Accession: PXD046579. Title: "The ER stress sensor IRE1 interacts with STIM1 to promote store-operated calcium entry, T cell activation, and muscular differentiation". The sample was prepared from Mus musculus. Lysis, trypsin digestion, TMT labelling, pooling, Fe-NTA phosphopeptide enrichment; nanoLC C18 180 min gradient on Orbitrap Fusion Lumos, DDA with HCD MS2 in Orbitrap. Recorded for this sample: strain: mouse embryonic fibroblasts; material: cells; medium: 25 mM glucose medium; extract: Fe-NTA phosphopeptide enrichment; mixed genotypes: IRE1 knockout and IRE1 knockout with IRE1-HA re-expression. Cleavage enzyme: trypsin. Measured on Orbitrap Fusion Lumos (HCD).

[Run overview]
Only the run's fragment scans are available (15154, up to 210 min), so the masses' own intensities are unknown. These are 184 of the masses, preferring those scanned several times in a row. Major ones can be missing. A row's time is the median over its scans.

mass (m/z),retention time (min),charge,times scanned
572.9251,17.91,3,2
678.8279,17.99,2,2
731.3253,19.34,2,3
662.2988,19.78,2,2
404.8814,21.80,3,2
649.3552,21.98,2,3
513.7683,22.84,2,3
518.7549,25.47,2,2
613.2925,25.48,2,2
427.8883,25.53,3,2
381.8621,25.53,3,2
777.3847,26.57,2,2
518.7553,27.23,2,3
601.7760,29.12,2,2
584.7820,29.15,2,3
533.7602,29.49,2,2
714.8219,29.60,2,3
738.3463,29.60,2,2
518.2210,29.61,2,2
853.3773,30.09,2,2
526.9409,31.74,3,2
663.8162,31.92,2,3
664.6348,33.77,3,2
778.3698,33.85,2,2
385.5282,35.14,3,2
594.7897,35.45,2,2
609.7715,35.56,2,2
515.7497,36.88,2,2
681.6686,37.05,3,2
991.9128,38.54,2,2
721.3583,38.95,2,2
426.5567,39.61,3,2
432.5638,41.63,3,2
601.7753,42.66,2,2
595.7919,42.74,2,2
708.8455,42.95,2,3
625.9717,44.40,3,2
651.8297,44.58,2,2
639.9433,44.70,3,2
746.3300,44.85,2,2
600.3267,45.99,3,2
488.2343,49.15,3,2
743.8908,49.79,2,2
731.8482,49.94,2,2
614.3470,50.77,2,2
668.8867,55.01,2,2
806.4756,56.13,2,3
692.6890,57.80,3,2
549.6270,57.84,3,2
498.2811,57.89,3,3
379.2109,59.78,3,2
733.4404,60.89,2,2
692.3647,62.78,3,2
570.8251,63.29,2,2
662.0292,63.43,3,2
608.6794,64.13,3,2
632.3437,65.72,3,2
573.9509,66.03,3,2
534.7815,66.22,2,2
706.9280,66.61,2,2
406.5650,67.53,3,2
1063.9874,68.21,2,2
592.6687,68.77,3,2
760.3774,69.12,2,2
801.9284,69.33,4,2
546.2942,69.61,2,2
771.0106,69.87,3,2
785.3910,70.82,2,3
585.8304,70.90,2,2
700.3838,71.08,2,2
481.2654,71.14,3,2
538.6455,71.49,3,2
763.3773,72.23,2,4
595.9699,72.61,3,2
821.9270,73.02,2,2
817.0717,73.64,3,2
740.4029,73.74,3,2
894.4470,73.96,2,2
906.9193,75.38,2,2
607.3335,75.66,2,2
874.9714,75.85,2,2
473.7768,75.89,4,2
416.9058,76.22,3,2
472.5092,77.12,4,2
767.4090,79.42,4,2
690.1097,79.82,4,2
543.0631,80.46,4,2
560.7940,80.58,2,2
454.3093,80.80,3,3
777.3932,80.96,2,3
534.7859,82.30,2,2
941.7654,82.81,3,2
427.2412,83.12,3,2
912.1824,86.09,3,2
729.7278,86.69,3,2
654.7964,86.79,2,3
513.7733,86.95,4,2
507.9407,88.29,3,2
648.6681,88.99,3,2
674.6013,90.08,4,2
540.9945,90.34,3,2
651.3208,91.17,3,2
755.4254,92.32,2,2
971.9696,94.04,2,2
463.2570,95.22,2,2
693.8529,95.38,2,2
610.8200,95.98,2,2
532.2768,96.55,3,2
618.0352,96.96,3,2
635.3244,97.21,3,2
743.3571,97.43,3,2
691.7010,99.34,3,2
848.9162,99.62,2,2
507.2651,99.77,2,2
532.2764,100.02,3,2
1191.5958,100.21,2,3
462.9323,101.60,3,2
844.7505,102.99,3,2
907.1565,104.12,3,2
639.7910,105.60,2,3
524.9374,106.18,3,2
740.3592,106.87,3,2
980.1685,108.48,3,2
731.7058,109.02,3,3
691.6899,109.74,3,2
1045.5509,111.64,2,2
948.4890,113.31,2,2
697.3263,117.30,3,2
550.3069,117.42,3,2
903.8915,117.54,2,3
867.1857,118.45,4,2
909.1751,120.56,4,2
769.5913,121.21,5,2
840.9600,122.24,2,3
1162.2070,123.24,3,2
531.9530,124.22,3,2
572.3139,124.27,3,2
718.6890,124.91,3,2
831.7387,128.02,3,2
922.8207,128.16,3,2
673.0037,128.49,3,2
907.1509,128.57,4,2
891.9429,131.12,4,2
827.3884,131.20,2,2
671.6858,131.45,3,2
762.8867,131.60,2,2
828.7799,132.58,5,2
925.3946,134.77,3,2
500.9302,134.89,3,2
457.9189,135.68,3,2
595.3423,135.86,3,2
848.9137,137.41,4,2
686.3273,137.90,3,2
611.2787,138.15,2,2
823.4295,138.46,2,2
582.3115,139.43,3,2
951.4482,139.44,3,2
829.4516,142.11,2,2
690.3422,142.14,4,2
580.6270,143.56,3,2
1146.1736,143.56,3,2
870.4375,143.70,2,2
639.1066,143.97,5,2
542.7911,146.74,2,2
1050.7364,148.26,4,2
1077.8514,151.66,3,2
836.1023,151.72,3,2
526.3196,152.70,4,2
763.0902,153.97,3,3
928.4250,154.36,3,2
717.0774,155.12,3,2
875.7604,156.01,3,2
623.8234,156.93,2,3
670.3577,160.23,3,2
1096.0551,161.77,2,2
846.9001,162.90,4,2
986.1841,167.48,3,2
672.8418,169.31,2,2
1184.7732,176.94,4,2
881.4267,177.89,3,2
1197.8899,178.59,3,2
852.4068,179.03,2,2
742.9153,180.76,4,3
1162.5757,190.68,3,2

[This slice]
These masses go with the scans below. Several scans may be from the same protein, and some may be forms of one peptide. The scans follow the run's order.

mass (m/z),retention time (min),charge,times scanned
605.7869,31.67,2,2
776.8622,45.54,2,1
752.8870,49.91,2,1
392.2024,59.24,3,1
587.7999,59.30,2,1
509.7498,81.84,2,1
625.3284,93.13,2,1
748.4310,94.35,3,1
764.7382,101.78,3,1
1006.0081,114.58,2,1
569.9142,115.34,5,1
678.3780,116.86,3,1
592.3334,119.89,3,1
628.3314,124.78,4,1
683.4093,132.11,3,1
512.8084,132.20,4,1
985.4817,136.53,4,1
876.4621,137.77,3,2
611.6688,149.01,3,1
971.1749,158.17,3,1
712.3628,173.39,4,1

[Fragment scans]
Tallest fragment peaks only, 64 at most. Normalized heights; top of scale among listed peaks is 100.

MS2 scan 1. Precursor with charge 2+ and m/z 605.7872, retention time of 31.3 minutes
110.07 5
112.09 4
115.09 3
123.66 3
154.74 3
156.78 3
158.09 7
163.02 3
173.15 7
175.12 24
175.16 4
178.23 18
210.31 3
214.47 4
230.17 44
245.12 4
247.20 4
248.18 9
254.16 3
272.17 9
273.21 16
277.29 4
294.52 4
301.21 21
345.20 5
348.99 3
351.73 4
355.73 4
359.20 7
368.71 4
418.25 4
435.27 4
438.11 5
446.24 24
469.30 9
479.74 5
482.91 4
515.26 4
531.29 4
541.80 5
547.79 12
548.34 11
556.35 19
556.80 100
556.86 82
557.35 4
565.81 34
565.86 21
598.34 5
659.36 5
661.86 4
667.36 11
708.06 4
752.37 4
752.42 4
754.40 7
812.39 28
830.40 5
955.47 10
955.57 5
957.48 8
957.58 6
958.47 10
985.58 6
Peptide: [TMT6plex]-APAES[Phospho]PSSR [high]
Protein: DNA polymerase delta subunit 3 (Pold3, Q9EQ28)
Marked peaks:
112.09: immonium R-NH3
158.09: y1-NH3
175.12: y1
230.17: whole tag
245.12: y2-NH3
273.21: a1
301.21: b1
446.24: y4
469.30: b3
515.26: y5-H3PO4
556.80: p-H3PO4²⁺
598.34: b4
667.36: b5-H3PO4
812.39: y8-H3PO4

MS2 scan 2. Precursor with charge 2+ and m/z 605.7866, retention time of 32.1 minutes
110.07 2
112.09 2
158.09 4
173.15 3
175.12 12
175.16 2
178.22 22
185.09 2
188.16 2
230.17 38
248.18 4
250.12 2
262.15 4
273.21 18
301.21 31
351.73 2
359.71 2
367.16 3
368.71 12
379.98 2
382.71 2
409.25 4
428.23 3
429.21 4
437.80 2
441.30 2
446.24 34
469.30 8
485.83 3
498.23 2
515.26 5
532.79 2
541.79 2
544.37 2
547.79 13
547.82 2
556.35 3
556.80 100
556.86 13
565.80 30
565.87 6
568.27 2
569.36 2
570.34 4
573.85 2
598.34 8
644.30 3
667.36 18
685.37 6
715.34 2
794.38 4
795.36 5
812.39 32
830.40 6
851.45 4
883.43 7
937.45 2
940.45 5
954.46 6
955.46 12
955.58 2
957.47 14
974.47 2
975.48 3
The same precursor as scan 1. The peaks in common include that scan's b1, b3, b4, y1 and y4.
Peptide: [TMT6plex]-APAES[Phospho]PSSR [very high]
Protein: DNA polymerase delta subunit 3 (Pold3, Q9EQ28)
Marked peaks:
112.09: immonium R-NH3
158.09: y1-NH3
175.12: y1
185.09: int PS
230.17: whole tag
262.15: y2
273.21: a1
301.21: b1
428.23: y4-H2O
429.21: y4-NH3
441.30: a3
446.24: y4
469.30: b3
515.26: y5-H3PO4
556.80: p-H3PO4²⁺
570.34: a4
598.34: b4
644.30: y6-H3PO4
667.36: b5-H3PO4
715.34: y7-H3PO4
812.39: y8-H3PO4
851.45: b7-H3PO4

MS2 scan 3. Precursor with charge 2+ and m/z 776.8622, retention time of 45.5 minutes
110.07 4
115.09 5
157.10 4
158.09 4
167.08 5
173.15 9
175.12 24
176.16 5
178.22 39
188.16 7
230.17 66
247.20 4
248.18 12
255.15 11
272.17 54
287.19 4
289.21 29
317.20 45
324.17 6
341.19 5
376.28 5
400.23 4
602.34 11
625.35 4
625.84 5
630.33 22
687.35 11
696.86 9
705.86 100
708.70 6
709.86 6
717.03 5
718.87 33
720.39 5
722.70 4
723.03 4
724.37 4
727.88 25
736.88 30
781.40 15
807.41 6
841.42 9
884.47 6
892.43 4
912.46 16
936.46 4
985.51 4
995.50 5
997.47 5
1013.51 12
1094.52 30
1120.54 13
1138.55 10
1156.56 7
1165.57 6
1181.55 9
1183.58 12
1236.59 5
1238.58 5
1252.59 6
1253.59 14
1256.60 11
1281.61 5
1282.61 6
Peptide: [TMT6plex]-SPSEGPGATTS[Phospho]PR [very high]
Protein: Adenomatous polyposis coli protein (Apc, Q61315)
Marked peaks:
158.09: y1-NH3
175.12: y1
230.17: whole tag
255.15: y2-NH3
272.17: y2
289.21: a1
317.20: b1
341.19: y3-H3PO4
602.34: a4
630.33: b4
687.35: b5
727.88: p-H3PO4²⁺
841.42: b7
884.47: a8
912.46: b8
985.51: a9
995.50: b9-H2O
1013.51: b9
1138.55: y12-H3PO4
1183.58: b11-H3PO4

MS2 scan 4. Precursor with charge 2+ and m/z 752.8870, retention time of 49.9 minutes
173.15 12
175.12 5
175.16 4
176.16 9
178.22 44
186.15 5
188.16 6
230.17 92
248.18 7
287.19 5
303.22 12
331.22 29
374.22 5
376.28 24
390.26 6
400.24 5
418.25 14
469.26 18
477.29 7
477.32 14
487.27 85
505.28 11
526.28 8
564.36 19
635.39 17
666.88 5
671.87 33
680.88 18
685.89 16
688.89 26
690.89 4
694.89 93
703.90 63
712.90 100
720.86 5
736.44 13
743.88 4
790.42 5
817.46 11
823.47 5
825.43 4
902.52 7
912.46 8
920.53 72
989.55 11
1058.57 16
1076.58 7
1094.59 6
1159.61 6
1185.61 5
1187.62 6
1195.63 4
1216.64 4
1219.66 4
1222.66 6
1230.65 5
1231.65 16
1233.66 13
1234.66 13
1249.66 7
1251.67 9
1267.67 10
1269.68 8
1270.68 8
Peptide: [TMT6plex]-TSS[Phospho]PSTASTK[TMT6plex] [very high]
Protein: Adenomatous polyposis coli protein (Apc, Q61315)
Marked peaks:
230.17: whole tag
303.22: a1
331.22: b1
376.28: y1
390.26: a2
400.24: b2-H2O
418.25: b2
477.32: y2
487.27: b3-H3PO4
564.36: y3
635.39: y4
703.90: p-H3PO4²⁺
736.44: y5
743.88: p-H2O²⁺
823.47: y6
902.52: y7-H2O
920.53: y7
989.55: y8-H3PO4
1076.58: y9-H3PO4

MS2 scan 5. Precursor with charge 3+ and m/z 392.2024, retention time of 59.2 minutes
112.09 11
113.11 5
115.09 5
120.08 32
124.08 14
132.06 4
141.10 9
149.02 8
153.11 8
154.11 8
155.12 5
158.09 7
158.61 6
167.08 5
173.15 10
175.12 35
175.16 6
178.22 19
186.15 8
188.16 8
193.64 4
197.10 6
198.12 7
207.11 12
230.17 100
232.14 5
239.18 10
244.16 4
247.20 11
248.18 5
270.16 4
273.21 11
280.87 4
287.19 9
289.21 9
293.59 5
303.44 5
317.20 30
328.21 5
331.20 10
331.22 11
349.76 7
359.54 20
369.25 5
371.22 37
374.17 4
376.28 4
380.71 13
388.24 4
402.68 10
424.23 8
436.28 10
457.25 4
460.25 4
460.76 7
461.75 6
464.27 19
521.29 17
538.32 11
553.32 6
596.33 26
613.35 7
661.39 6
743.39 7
Peptide: [TMT6plex]-SFGS[Phospho]VGRR [very high]
Protein: Centrosomal protein of 170 kDa protein B (Cep170b, Q80U49)
Marked peaks:
112.09: immonium R-NH3
120.08: immonium F
158.09: y1-NH3
175.12: y1
230.17: whole tag
244.16: y4²⁺
289.21: a1
317.20: b1
331.22: y2
359.54: p-H3PO4³⁺
371.22: y3-NH3
380.71: y7-H3PO4²⁺
388.24: y3
436.28: a2
464.27: b2
521.29: b3
613.35: y6-H3PO4

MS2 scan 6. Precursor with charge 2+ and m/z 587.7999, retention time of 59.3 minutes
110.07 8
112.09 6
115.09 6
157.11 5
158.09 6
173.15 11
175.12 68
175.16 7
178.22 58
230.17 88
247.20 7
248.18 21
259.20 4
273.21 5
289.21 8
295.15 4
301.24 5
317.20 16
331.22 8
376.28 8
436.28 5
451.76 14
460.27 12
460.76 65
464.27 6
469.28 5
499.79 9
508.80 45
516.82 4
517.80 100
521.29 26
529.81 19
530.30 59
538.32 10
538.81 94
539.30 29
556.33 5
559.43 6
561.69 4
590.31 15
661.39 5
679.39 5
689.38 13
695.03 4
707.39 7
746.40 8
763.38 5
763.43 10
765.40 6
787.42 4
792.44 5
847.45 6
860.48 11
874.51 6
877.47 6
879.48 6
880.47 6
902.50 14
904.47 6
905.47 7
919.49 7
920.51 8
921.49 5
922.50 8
Same neutral mass as scan 5, at another charge and at about the same time. Shared peaks include scan 5's b1, b2, b3, y1 and y2.
Peptide: [TMT6plex]-SFGS[Phospho]VGRR [very high]
Protein: Centrosomal protein of 170 kDa protein B (Cep170b, Q80U49)
Marked peaks:
112.09: immonium R-NH3
157.11: y1-H2O
158.09: y1-NH3
175.12: y1
230.17: whole tag
289.21: a1
317.20: b1
331.22: y2
436.28: a2
451.76: b7-H3PO4²⁺
464.27: b2
521.29: b3
538.81: p-H3PO4²⁺
556.33: y5-H3PO4
590.31: b4-H3PO4
689.38: b5-H3PO4
746.40: b6-H3PO4
902.50: b7-H3PO4

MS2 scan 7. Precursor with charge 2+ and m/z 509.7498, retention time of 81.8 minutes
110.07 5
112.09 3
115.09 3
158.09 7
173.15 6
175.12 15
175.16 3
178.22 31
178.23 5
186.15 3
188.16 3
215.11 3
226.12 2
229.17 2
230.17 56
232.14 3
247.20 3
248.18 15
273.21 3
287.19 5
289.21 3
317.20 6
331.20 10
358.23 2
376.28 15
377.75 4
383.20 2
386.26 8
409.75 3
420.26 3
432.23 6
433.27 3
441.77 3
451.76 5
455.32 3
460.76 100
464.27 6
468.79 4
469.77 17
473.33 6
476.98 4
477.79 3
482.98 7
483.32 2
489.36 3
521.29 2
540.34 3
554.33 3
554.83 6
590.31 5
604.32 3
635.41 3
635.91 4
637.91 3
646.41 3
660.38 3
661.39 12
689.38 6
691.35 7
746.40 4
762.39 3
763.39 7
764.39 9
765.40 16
Compared with scan 6, the neutral mass is about 156.10 Da lighter. Recurring here: scan 6's b1, b2, b3 and y1.
Peptide: [TMT6plex]-SFGS[Phospho]VGR [very high]
Protein: Centrosomal protein of 170 kDa protein B (Cep170b, Q80U49)
Marked peaks:
112.09: immonium R-NH3
158.09: y1-NH3
175.12: y1
215.11: y2-NH3
230.17: whole tag
232.14: y2
289.21: a1
317.20: b1
460.76: p-H3PO4²⁺
464.27: b2
521.29: b3
590.31: b4-H3PO4
604.32: y6-H3PO4
689.38: b5-H3PO4
746.40: b6-H3PO4

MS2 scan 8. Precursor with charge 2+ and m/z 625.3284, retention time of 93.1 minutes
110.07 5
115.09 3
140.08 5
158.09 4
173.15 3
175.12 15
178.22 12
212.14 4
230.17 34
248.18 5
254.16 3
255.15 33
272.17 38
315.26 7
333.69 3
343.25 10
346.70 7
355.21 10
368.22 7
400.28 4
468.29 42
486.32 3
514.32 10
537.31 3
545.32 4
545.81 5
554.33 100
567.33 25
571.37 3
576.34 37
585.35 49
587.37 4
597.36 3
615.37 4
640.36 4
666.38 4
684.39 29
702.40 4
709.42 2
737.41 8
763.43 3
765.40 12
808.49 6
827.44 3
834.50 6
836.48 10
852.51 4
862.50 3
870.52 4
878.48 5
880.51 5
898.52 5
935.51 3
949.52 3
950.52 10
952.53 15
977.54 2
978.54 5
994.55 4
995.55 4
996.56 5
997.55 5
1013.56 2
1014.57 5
Peptide: [TMT6plex]-LGNTS[Phospho]PVPR [very high]
Protein: Centrosomal protein of 170 kDa protein B (Cep170b, Q80U49)
Marked peaks:
158.09: y1-NH3
175.12: y1
230.17: whole tag
254.16: y2-H2O
255.15: y2-NH3
272.17: y2
315.26: a1
343.25: b1
400.28: b2
468.29: y4
486.32: a3
514.32: b3
537.31: y5-H3PO4
576.34: p-H3PO4²⁺
587.37: a4
597.36: b4-H2O
615.37: b4
684.39: b5-H3PO4
880.51: b7-H3PO4

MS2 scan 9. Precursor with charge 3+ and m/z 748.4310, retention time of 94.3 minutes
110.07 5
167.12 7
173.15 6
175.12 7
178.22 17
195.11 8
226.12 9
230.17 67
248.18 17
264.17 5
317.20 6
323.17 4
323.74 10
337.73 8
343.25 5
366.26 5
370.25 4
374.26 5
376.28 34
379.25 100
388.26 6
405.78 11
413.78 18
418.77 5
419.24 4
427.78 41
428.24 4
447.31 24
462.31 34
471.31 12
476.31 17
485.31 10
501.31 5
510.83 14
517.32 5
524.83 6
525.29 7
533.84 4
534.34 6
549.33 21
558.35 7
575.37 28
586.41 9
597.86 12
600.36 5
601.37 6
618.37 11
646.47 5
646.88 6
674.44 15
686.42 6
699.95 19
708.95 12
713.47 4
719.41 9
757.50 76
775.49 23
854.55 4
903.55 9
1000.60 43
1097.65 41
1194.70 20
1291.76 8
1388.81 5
Peptide: [TMT6plex]-SK[TMT6plex]T[Phospho]PPPPPQTVQAK[TMT6plex] [very high]
Protein: Adenomatous polyposis coli protein (Apc, Q61315)
Marked peaks:
167.12: int PP-CO
195.11: int PP
226.12: int PQ
230.17: whole tag
317.20: b1
323.17: int PPQ
337.73: b2²⁺
376.28: y1
379.25: b3-H3PO4²⁺
419.24: b3-H2O²⁺
427.78: b4-H3PO4²⁺
428.24: b3²⁺
447.31: y2
476.31: b5-H3PO4²⁺
524.83: b6-H3PO4²⁺
525.29: b5²⁺
549.33: y8²⁺
558.35: y3-NH3
575.37: y3
597.86: y9²⁺
646.47: a2
674.44: y4
757.50: b3-H3PO4
775.49: y5
854.55: b4-H3PO4
903.55: y6
1000.60: y7
1097.65: y8
1194.70: y9
1291.76: y10
1388.81: y11

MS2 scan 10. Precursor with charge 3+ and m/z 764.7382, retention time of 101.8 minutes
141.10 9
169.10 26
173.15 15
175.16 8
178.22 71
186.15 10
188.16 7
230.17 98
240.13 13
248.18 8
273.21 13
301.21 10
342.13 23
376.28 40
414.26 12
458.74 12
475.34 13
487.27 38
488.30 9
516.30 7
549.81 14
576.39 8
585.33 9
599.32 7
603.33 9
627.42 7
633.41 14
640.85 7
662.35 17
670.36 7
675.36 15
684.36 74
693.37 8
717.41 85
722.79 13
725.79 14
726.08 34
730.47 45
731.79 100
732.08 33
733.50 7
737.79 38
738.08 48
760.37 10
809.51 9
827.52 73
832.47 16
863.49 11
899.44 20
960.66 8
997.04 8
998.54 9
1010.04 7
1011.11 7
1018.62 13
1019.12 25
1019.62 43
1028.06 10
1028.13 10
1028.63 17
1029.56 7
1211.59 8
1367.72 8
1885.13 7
Peptide: [TMT6plex]-AADSGERPLATS[Phospho]PPGTVK[TMT6plex] [low] / [TMT6plex]-AADSGERPLAT[Phospho]SPPGTVK[TMT6plex] [low]
The fragments leave the site open.
Protein: Protein Wiz (Wiz, O88286)
Marked peaks (first sequence):
230.17: whole tag
273.21: a1
301.21: b1
376.28: y1
414.26: y6²⁺
458.74: b7²⁺
475.34: y2
487.27: b3
576.39: y3
599.32: b10²⁺
633.41: y4
640.85: b11-H2O²⁺
684.36: b12-H3PO4²⁺
730.47: y5
732.08: p-H3PO4³⁺
760.37: b6
809.51: y6-H2O
827.52: y6
899.44: b7-NH3
1367.72: b12-H3PO4

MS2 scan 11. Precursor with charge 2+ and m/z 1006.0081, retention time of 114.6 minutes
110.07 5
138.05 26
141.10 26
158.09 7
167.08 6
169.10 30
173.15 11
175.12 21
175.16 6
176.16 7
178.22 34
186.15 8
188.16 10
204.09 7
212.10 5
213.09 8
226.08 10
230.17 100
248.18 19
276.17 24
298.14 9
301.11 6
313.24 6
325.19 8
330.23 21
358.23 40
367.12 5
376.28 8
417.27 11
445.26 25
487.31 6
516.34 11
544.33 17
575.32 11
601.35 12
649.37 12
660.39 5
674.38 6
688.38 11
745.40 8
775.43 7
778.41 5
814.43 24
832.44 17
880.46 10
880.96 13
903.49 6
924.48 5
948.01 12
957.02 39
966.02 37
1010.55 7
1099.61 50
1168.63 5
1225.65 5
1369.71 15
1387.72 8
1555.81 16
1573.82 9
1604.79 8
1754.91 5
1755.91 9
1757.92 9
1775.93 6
Peptide: [TMT6plex]-QSVGSGS[Phospho]PVQTVGLETR [very high]
Protein: Adenomatous polyposis coli protein (Apc, Q61315)
Marked peaks:
158.09: y1-NH3
175.12: y1
230.17: whole tag
276.17: y2
325.19: int PVQ
330.23: a1
358.23: b1
417.27: a2
445.26: b2
516.34: a3
544.33: b3
575.32: y5
601.35: b4
660.39: a5
674.38: y6
688.38: b5
745.40: b6
775.43: y7
778.41: y16-H3PO4²⁺
814.43: b7-H3PO4
903.49: y8
957.02: p-H3PO4²⁺
1010.55: b9-H3PO4
1099.61: y10
1168.63: y11-H3PO4
1225.65: y12-H3PO4
1369.71: y14-H3PO4
1555.81: y16-H3PO4

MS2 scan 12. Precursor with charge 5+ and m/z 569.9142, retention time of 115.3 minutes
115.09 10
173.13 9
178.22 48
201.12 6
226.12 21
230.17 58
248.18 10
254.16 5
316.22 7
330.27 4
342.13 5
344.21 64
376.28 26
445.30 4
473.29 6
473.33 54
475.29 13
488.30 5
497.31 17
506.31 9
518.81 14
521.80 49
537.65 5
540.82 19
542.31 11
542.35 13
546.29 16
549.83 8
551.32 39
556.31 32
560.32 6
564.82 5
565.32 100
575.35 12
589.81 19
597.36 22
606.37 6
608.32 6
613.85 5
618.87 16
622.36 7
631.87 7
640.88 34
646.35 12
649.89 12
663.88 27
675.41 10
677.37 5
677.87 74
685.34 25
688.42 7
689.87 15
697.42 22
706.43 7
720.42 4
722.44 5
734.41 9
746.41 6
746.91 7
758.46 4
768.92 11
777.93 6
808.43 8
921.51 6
Peptide: [TMT6plex]-NPEDK[TMT6plex]SPQLSLSPRPTS[Phospho]PK[TMT6plex] [high] / [TMT6plex]-NPEDK[TMT6plex]SPQLSLS[Phospho]PRPTSPK[TMT6plex] [very low]
The fragments leave the site open.
Protein: Protein Wiz (Wiz, O88286)
Marked peaks (first sequence):
173.13: int LS-CO
201.12: int LS
226.12: int PQ
230.17: whole tag
254.16: int PR
316.22: a1
342.13: int PED
344.21: b1
376.28: y1
445.30: int K[TMT6plex]S
473.29: int DK[TMT6plex]
473.33: y2
497.31: y7-H3PO4²⁺
521.80: b5²⁺
540.82: y8-H3PO4²⁺
542.31: a3
542.35: y3-H3PO4
546.29: y7²⁺
556.31: b6-H2O²⁺
560.32: int DK[TMT6plex]S
565.32: b6²⁺
589.81: y8²⁺
597.36: y9-H3PO4²⁺
613.85: b7²⁺
640.88: y10-H3PO4²⁺
646.35: y9²⁺
677.87: b8²⁺
685.34: b4
689.87: y10²⁺
697.42: y11-H3PO4²⁺
734.41: b9²⁺
746.41: y11²⁺
746.91: y11²⁺ isotope
768.92: b10-H2O²⁺
777.93: b10²⁺

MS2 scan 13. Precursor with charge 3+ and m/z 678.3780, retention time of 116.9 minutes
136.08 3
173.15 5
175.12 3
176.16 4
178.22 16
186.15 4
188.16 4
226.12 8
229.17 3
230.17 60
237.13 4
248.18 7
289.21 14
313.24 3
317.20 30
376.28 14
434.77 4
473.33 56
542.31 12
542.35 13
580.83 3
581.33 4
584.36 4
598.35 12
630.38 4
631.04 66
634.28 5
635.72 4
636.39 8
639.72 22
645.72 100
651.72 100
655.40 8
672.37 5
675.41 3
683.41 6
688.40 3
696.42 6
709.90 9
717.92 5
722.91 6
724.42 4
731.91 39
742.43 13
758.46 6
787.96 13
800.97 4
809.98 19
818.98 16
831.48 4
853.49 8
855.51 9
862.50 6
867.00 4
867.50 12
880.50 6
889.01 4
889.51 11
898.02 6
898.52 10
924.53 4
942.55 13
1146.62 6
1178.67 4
Peptide: [TMT6plex]-SPQLSLSPRPTS[Phospho]PK[TMT6plex] [high]
Protein: Protein Wiz (Wiz, O88286)
Marked peaks:
226.12: int PQ
230.17: whole tag
289.21: a1
317.20: b1
376.28: y1
473.33: y2
542.31: b3
542.35: y3-H3PO4
598.35: b9²⁺
645.72: p-H3PO4³⁺
655.40: b4
672.37: p-H2O³⁺
688.40: b11-H2O²⁺
724.42: b5-H2O
731.91: b12-H3PO4²⁺
742.43: b5
809.98: y13-H3PO4²⁺
855.51: b6
924.53: b7-H2O
942.55: b7
1178.67: b9-NH3

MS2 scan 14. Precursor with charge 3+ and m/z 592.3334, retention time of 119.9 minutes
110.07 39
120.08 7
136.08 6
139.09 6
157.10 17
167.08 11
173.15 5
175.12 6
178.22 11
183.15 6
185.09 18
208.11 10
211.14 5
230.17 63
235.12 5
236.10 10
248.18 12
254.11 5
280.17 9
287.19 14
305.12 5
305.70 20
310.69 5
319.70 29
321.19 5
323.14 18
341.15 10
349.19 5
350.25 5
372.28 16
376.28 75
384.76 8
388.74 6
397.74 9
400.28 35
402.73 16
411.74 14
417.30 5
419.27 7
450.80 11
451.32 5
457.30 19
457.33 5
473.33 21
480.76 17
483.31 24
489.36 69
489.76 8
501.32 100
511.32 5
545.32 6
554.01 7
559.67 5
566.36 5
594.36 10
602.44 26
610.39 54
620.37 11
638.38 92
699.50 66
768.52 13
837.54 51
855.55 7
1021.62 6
Peptide: [TMT6plex]-GLTHPSSS[Phospho]PLLK[TMT6plex] [high]
Protein: Protein Wiz (Wiz, O88286)
Marked peaks:
110.07: immonium H
157.10: int PS-CO
167.08: int PS-H2O
183.15: int PL-CO
185.09: int PS
211.14: int PL
230.17: whole tag
235.12: int HP
287.19: b1
310.69: b4-H2O²⁺
319.70: b4²⁺
350.25: y4²⁺
372.28: a2
376.28: y1
384.76: y5-H3PO4²⁺
400.28: b2
402.73: b6-H2O²⁺
411.74: b6²⁺
473.33: a3
483.31: b3-H2O
489.36: y2
489.76: b8-H3PO4²⁺
501.32: b3
559.67: p-H3PO4³⁺
602.44: y3
610.39: a4
620.37: b4-H2O
638.38: b4
699.50: y4
768.52: y5-H3PO4
855.55: y6-H3PO4

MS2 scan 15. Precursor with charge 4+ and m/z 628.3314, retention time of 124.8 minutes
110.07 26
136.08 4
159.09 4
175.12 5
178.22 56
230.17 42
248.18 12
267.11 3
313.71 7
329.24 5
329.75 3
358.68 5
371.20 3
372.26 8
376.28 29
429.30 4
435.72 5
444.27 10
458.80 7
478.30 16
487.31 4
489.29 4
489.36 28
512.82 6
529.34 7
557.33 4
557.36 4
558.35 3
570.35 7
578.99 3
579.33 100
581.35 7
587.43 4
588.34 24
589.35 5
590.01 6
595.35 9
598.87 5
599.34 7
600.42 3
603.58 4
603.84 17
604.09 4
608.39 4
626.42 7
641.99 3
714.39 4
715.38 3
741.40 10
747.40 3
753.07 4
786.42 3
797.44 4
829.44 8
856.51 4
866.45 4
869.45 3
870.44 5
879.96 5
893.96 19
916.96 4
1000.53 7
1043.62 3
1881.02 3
Peptide: [TMT6plex]-VDLS[Phospho]DEEAK[TMT6plex]ETEHLK[TMT6plex] [very high]
Protein: DNA polymerase delta subunit 3 (Pold3, Q9EQ28)
Marked peaks:
110.07: immonium H
230.17: whole tag
313.71: y3²⁺
329.24: b1
376.28: y1
444.27: b2
489.36: y2
558.35: int EAK[TMT6plex]
603.84: p-H3PO4⁴⁺
604.09: p-H3PO4⁴⁺ isotope
626.42: y3
714.39: b9-H3PO4²⁺
741.40: b5-H3PO4
829.44: b11-H3PO4²⁺
856.51: y5
870.44: b6-H3PO4
893.96: b12-H3PO4²⁺

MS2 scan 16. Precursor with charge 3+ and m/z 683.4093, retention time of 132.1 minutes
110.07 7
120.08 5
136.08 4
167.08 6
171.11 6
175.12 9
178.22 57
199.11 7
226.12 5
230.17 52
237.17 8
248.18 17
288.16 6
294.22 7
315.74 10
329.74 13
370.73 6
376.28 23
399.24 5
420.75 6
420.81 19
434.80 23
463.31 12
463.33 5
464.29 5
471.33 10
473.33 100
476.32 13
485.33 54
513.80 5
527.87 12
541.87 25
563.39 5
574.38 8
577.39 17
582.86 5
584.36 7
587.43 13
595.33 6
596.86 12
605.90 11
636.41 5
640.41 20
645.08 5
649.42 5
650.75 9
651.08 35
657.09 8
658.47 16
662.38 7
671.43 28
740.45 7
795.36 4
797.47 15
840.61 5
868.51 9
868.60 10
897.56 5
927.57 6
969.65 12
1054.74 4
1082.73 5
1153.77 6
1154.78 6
Peptide: [TMT6plex]-K[TMT6plex]APLTLAGS[Phospho]PTPK[TMT6plex] [very high]
Protein: Protein Wiz (Wiz, O88286)
Marked peaks:
171.11: int PT-CO
199.11: int PT
230.17: whole tag
237.17: y2²⁺
294.22: b1²⁺
329.74: b2²⁺
370.73: y5-H3PO4²⁺
376.28: y1
399.24: y6-H3PO4²⁺
434.80: b4²⁺
473.33: y2
476.32: b5-H2O²⁺
485.33: b5²⁺
541.87: b6²⁺
574.38: y3
577.39: b7²⁺
587.43: b1
605.90: b8²⁺
640.41: b9-H3PO4²⁺
650.75: p-H3PO4³⁺
658.47: b2
671.43: y4
740.45: y5-H3PO4
797.47: y6-H3PO4
840.61: a4
868.51: y7-H3PO4
868.60: b4
969.65: b5
1054.74: a6
1082.73: b6
1153.77: b7
1154.78: b7 isotope

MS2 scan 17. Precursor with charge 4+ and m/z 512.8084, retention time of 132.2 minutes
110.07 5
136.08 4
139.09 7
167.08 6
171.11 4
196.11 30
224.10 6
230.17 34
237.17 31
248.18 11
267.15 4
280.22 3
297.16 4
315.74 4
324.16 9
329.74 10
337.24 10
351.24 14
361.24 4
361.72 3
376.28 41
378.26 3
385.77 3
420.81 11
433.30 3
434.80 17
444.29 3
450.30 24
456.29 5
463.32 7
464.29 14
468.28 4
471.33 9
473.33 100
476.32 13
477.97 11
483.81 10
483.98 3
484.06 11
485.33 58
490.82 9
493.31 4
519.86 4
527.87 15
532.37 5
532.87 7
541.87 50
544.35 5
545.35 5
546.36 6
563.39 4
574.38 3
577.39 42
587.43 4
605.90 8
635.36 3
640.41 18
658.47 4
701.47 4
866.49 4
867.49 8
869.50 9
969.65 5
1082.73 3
The same neutral mass as scan 16, at another charge and at about the same time. The peaks in common include that scan's b6, b6²⁺, b7²⁺, b8²⁺, y1, y2, y2²⁺ and y3.
Peptide: [TMT6plex]-K[TMT6plex]APLTLAGS[Phospho]PTPK[TMT6plex] [very high]
Protein: Protein Wiz (Wiz, O88286)
Marked peaks:
230.17: whole tag
237.17: y2²⁺
329.74: b2²⁺
376.28: y1
378.26: b3²⁺
434.80: b4²⁺
473.33: y2
476.32: b5-H2O²⁺
485.33: b5²⁺
532.87: b6-H2O²⁺
541.87: b6²⁺
574.38: y3
577.39: b7²⁺
587.43: b1
605.90: b8²⁺
640.41: b9-H3PO4²⁺
658.47: b2
969.65: b5
1082.73: b6

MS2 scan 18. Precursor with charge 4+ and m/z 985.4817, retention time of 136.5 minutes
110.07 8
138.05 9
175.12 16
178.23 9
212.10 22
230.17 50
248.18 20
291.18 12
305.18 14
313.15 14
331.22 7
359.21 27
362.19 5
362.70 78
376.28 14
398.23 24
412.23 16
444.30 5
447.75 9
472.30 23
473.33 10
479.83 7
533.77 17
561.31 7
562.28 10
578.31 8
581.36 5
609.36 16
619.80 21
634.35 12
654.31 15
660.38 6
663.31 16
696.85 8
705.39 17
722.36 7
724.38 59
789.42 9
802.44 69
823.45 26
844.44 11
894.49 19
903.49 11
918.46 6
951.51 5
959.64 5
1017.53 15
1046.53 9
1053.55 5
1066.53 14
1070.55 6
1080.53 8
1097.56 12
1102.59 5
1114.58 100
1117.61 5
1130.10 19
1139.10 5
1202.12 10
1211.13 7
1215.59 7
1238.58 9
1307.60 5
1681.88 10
Peptide: [TMT6plex]-EIHDVAGDGDSLGS[Phospho]PGPTRSPSLGNVPNTPASTISAR [low] / [TMT6plex]-EIHDVAGDGDSLGSPGPTRS[Phospho]PSLGNVPNTPASTISAR [very low] / [TMT6plex]-EIHDVAGDGDS[Phospho]LGSPGPTRSPSLGNVPNTPASTISAR [very low]
The fragments leave the site open.
Protein: Centrosomal protein of 170 kDa protein B (Cep170b, Q80U49)
Marked peaks (first sequence):
110.07: immonium H
175.12: y1
212.10: int PN
230.17: whole tag
305.18: b3²⁺
313.15: int PNT
331.22: a1
359.21: b1
362.70: b4²⁺
412.23: b5²⁺
444.30: a2
447.75: b6²⁺
472.30: b2
533.77: b8²⁺
562.28: b9²⁺
581.36: a3
609.36: b3
619.80: b10²⁺
634.35: y6
654.31: b11-H2O²⁺
663.31: b11²⁺
705.39: y7
724.38: b4
802.44: y8
823.45: b5
894.49: b6
903.49: y9
951.51: b7
1017.53: y10
1053.55: y21-NH3²⁺
1066.53: b8
1080.53: b20-H3PO4²⁺
1097.56: y11-NH3
1114.58: y11
1130.10: y23-H2O²⁺
1139.10: y23²⁺
1202.12: y25-H3PO4²⁺
1238.58: b10
1307.60: b11-H2O
1681.88: y17

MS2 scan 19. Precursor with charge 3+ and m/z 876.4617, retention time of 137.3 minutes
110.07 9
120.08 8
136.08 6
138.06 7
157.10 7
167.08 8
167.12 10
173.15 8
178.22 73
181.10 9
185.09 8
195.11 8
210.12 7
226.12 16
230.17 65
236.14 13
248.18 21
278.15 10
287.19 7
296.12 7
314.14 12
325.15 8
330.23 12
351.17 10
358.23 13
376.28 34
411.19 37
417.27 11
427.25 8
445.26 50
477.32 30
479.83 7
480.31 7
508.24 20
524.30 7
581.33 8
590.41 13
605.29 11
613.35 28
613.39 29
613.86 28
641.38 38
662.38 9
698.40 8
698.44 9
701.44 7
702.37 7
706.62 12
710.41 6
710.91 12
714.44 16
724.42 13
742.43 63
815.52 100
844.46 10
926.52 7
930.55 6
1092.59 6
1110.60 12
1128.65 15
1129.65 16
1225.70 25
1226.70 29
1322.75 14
Peptide: [TMT6plex]-GASPVTPSTT[Phospho]PPPPTDPQLTK[TMT6plex] [moderate] / [TMT6plex]-GASPVTPST[Phospho]TPPPPTDPQLTK[TMT6plex] [very low]
The fragments leave the site open.
Protein: Centrosomal protein of 170 kDa protein B (Cep170b, Q80U49)
Marked peaks (first sequence):
157.10: int SP-CO
167.08: int SP-H2O
167.12: int PP-CO
185.09: int SP
195.11: int PP
226.12: int PQ
230.17: whole tag
287.19: b1
296.12: int PTD-H2O
314.14: int PTD
330.23: a2
358.23: b2
376.28: y1
411.19: int PPTD
417.27: a3
427.25: b3-H2O
445.26: b3
477.32: y2
508.24: int PPPTD
524.30: b4-H2O
590.41: y3
605.29: int PPPPTD
613.35: y9²⁺
613.39: a5
613.86: y9²⁺ isotope
641.38: b5
701.44: y4-NH3
710.41: y11²⁺
714.44: a6
724.42: b6-H2O
742.43: b6
815.52: y5
926.52: b8
930.55: y6
1110.60: b10-H3PO4
1128.65: y8
1129.65: y8 isotope
1225.70: y9
1226.70: y9 isotope
1322.75: y10

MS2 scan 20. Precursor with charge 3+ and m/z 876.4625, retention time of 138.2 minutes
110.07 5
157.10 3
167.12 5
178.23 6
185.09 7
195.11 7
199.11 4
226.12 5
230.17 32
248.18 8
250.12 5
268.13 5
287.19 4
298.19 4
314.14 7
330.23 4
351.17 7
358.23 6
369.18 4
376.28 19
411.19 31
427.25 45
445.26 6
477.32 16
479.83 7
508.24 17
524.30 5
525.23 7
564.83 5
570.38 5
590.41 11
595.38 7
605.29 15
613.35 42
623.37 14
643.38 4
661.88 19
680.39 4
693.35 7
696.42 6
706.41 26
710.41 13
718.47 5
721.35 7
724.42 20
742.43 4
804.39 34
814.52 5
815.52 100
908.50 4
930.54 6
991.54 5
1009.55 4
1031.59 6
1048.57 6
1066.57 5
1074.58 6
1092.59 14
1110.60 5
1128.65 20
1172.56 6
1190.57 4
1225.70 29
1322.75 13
Peptide: [TMT6plex]-GAS[Phospho]PVTPSTTPPPPTDPQLTK[TMT6plex] [very high]
Protein: Centrosomal protein of 170 kDa protein B (Cep170b, Q80U49)
Marked peaks:
157.10: int PS-CO
167.12: int PP-CO
185.09: int PS
195.11: int PP
199.11: int TP
226.12: int PQ
230.17: whole tag
287.19: b1
314.14: int PTD
330.23: a2
358.23: b2
376.28: y1
411.19: int PPTD
427.25: b3-H3PO4
477.32: y2
508.24: int PPPTD
524.30: b4-H3PO4
525.23: b3
564.83: y8²⁺
590.41: y3
605.29: int PPPPTD
613.35: y9²⁺
623.37: b5-H3PO4
661.88: y10²⁺
693.35: a5
710.41: y11²⁺
718.47: y4
721.35: b5
724.42: b6-H3PO4
804.39: b6-H2O
815.52: y5
908.50: b8-H3PO4
930.54: y6
1009.55: b9-H3PO4
1031.59: y7
1110.60: b10-H3PO4
1128.65: y8
1190.57: b10-H2O
1225.70: y9
1322.75: y10

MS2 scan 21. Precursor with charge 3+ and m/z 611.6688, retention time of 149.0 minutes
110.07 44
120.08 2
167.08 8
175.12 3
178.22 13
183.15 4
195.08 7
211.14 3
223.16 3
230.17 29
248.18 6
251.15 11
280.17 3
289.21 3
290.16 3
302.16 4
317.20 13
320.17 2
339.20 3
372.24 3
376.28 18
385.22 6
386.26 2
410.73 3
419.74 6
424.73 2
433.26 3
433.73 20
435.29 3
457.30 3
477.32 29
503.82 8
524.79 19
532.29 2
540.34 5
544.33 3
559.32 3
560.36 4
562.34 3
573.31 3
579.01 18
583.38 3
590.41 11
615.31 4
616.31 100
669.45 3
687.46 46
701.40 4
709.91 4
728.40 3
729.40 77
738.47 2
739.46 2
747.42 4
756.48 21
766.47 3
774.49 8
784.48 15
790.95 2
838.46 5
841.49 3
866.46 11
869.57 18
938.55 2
Peptide: [TMT6plex]-SPSDLHIS[Phospho]PLTK[TMT6plex] [very high]
Protein: Protein Wiz (Wiz, O88286)
Marked peaks:
110.07: immonium H
183.15: int PL-CO
211.14: int PL
223.16: int LH-CO
230.17: whole tag
251.15: int LH
289.21: a1
317.20: b1
376.28: y1
386.26: a2
424.73: b6-H2O²⁺
433.73: b6²⁺
435.29: y6-H3PO4²⁺
477.32: y2
503.82: y7-H3PO4²⁺
524.79: b8-H3PO4²⁺
560.36: y8-H3PO4²⁺
573.31: b9-H3PO4²⁺
579.01: p-H3PO4³⁺
590.41: y3
616.31: b4
669.45: y4-H2O
687.46: y4
701.40: a5
709.91: y11-H3PO4²⁺
729.40: b5
756.48: y5-H3PO4
838.46: a6
866.46: b6
869.57: y6-H3PO4

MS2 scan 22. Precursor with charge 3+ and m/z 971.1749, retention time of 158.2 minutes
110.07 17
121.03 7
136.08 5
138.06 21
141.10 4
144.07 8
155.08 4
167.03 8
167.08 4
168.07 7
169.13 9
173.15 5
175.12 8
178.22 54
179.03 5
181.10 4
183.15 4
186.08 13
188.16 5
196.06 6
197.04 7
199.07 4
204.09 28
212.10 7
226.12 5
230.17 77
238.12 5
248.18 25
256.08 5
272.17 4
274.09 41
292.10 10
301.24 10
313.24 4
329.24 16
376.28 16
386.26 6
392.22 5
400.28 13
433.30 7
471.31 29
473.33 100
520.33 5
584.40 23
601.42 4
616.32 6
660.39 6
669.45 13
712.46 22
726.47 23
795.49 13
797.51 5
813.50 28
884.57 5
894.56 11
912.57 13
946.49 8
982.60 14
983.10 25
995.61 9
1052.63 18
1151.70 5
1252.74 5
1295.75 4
Peptide: [TMT6plex]-VAALQTVGPTAGPVPK[TMT6plex] with O-linked sugar of composition HexNAc1Hex1NeuAc2 (+947.323 Da); the site is not settled [high]
Protein: Uncharacterized protein KIAA2013 (Kiaa2013, Q91X21)
Marked peaks:
138.06: HexNAc fragment
144.07: HexNAc fragment
155.08: int GP
168.07: HexNAc-2H2O
186.08: HexNAc-H2O
204.09: HexNAc
226.12: int AGP
230.17: whole tag
274.09: NeuAc-H2O
292.10: NeuAc
301.24: a1
329.24: b1
376.28: y1
400.28: b2
471.31: b3
473.33: y2
584.40: b4
669.45: y4
712.46: b5
726.47: y5
795.49: b6-H2O
797.51: y6
813.50: b6
884.57: a7
894.56: b7-H2O
912.57: b7
982.60: Y0²⁺
983.10: Y0²⁺ isotope
995.61: y8
1052.63: y9
1151.70: y10
1252.74: y11
1295.75: b12

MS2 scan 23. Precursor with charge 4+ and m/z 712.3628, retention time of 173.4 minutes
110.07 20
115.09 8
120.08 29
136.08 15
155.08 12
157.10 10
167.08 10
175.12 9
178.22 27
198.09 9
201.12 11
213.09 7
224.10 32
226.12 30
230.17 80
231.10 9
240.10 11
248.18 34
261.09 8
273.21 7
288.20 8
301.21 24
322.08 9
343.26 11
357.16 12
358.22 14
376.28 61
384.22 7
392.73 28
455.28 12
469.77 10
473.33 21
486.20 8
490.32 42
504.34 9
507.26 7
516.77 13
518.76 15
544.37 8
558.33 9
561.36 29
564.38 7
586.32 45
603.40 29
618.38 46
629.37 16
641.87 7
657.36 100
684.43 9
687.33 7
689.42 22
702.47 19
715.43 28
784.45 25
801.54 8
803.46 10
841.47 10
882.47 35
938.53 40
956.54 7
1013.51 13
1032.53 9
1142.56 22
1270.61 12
Peptide: [TMT6plex]-APGMAPQMEQQSLLVPGS[Phospho]PGGQK[TMT6plex] [very high]
Protein: Centrosomal protein of 170 kDa protein B (Cep170b, Q80U49)
Marked peaks:
155.08: int PG
201.12: int SL
226.12: int PQ
230.17: whole tag
261.09: int ME
273.21: a1
301.21: b1
322.08: int PGS[Phospho]
357.16: int PQM
358.22: y5²⁺
376.28: y1
392.73: y6-H3PO4²⁺
455.28: b3
469.77: y8-H3PO4²⁺
486.20: int PQME
504.34: y2
518.76: y8²⁺
558.33: a4
561.36: y3
586.32: b4
618.38: y4
629.37: a5
657.36: b5
715.43: y5
784.45: y6-H3PO4
841.47: y7-H3PO4
882.47: b7
938.53: y8-H3PO4
1013.51: b8
1142.56: b9
1270.61: b10

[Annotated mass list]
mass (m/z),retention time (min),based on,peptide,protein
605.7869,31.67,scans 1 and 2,[TMT6plex]-APAES[Phospho]PSSR,Pold3
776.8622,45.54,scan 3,[TMT6plex]-SPSEGPGATTS[Phospho]PR,Apc
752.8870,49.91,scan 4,[TMT6plex]-TSS[Phospho]PSTASTK[TMT6plex],Apc
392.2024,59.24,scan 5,[TMT6plex]-SFGS[Phospho]VGRR,Cep170b
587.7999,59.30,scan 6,[TMT6plex]-SFGS[Phospho]VGRR,Cep170b
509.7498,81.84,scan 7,[TMT6plex]-SFGS[Phospho]VGR,Cep170b
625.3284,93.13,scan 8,[TMT6plex]-LGNTS[Phospho]PVPR,Cep170b
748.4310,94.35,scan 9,[TMT6plex]-SK[TMT6plex]T[Phospho]PPPPPQTVQAK[TMT6plex],Apc
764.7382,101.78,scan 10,[TMT6plex]-AADSGERPLATS[Phospho]PPGTVK[TMT6plex] (site uncertain),Wiz
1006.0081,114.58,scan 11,[TMT6plex]-QSVGSGS[Phospho]PVQTVGLETR,Apc
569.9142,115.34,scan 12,[TMT6plex]-NPEDK[TMT6plex]SPQLSLSPRPTS[Phospho]PK[TMT6plex] (site uncertain),Wiz
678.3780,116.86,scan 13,[TMT6plex]-SPQLSLSPRPTS[Phospho]PK[TMT6plex],Wiz
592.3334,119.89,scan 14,[TMT6plex]-GLTHPSSS[Phospho]PLLK[TMT6plex],Wiz
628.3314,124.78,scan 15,[TMT6plex]-VDLS[Phospho]DEEAK[TMT6plex]ETEHLK[TMT6plex],Pold3
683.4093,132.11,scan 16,[TMT6plex]-K[TMT6plex]APLTLAGS[Phospho]PTPK[TMT6plex],Wiz
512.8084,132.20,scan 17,[TMT6plex]-K[TMT6plex]APLTLAGS[Phospho]PTPK[TMT6plex],Wiz
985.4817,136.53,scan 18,[TMT6plex]-EIHDVAGDGDSLGS[Phospho]PGPTRSPSLGNVPNTPASTISAR (site uncertain),Cep170b
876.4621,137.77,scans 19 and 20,[TMT6plex]-GAS[Phospho]PVTPSTTPPPPTDPQLTK[TMT6plex],Cep170b
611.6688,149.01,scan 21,[TMT6plex]-SPSDLHIS[Phospho]PLTK[TMT6plex],Wiz
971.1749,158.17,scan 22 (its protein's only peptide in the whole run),[TMT6plex]-VAALQTVGPTAGPVPK[TMT6plex] with O-linked sugar of composition HexNAc1Hex1NeuAc2 (+947.323 Da); the site is not settled,Kiaa2013 (rests on one peptide)
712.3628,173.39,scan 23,[TMT6plex]-APGMAPQMEQQSLLVPGS[Phospho]PGGQK[TMT6plex],Cep170b

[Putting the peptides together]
- Scans 1, 2 and 15: 2 peptides of DNA polymerase delta subunit 3 (Pold3, Q9EQ28). These scans cover residues 144-152 and 303-317 of its 462 residues.
- Scans 3, 4, 9 and 11: 4 peptides of Adenomatous polyposis coli protein (Apc, Q61315). These scans cover residues 1435-1448, 2260-2272, 2348-2357 and 2707-2723 of its 2845 residues.
- Scans 5, 6, 7, 8, 18, 19, 20 and 23: 6 peptides of Centrosomal protein of 170 kDa protein B (Cep170b, Q80U49). These scans cover residues 474-482, 487-494, 532-552, 636-658 and 1328-1364 of its 1574 residues.
- Scans 10, 12, 13, 14, 16, 17 and 21: 6 peptides of Protein Wiz (Wiz, O88286). These scans cover residues 1009-1052, 1160-1171 and 1539-1556 of its 1684 residues.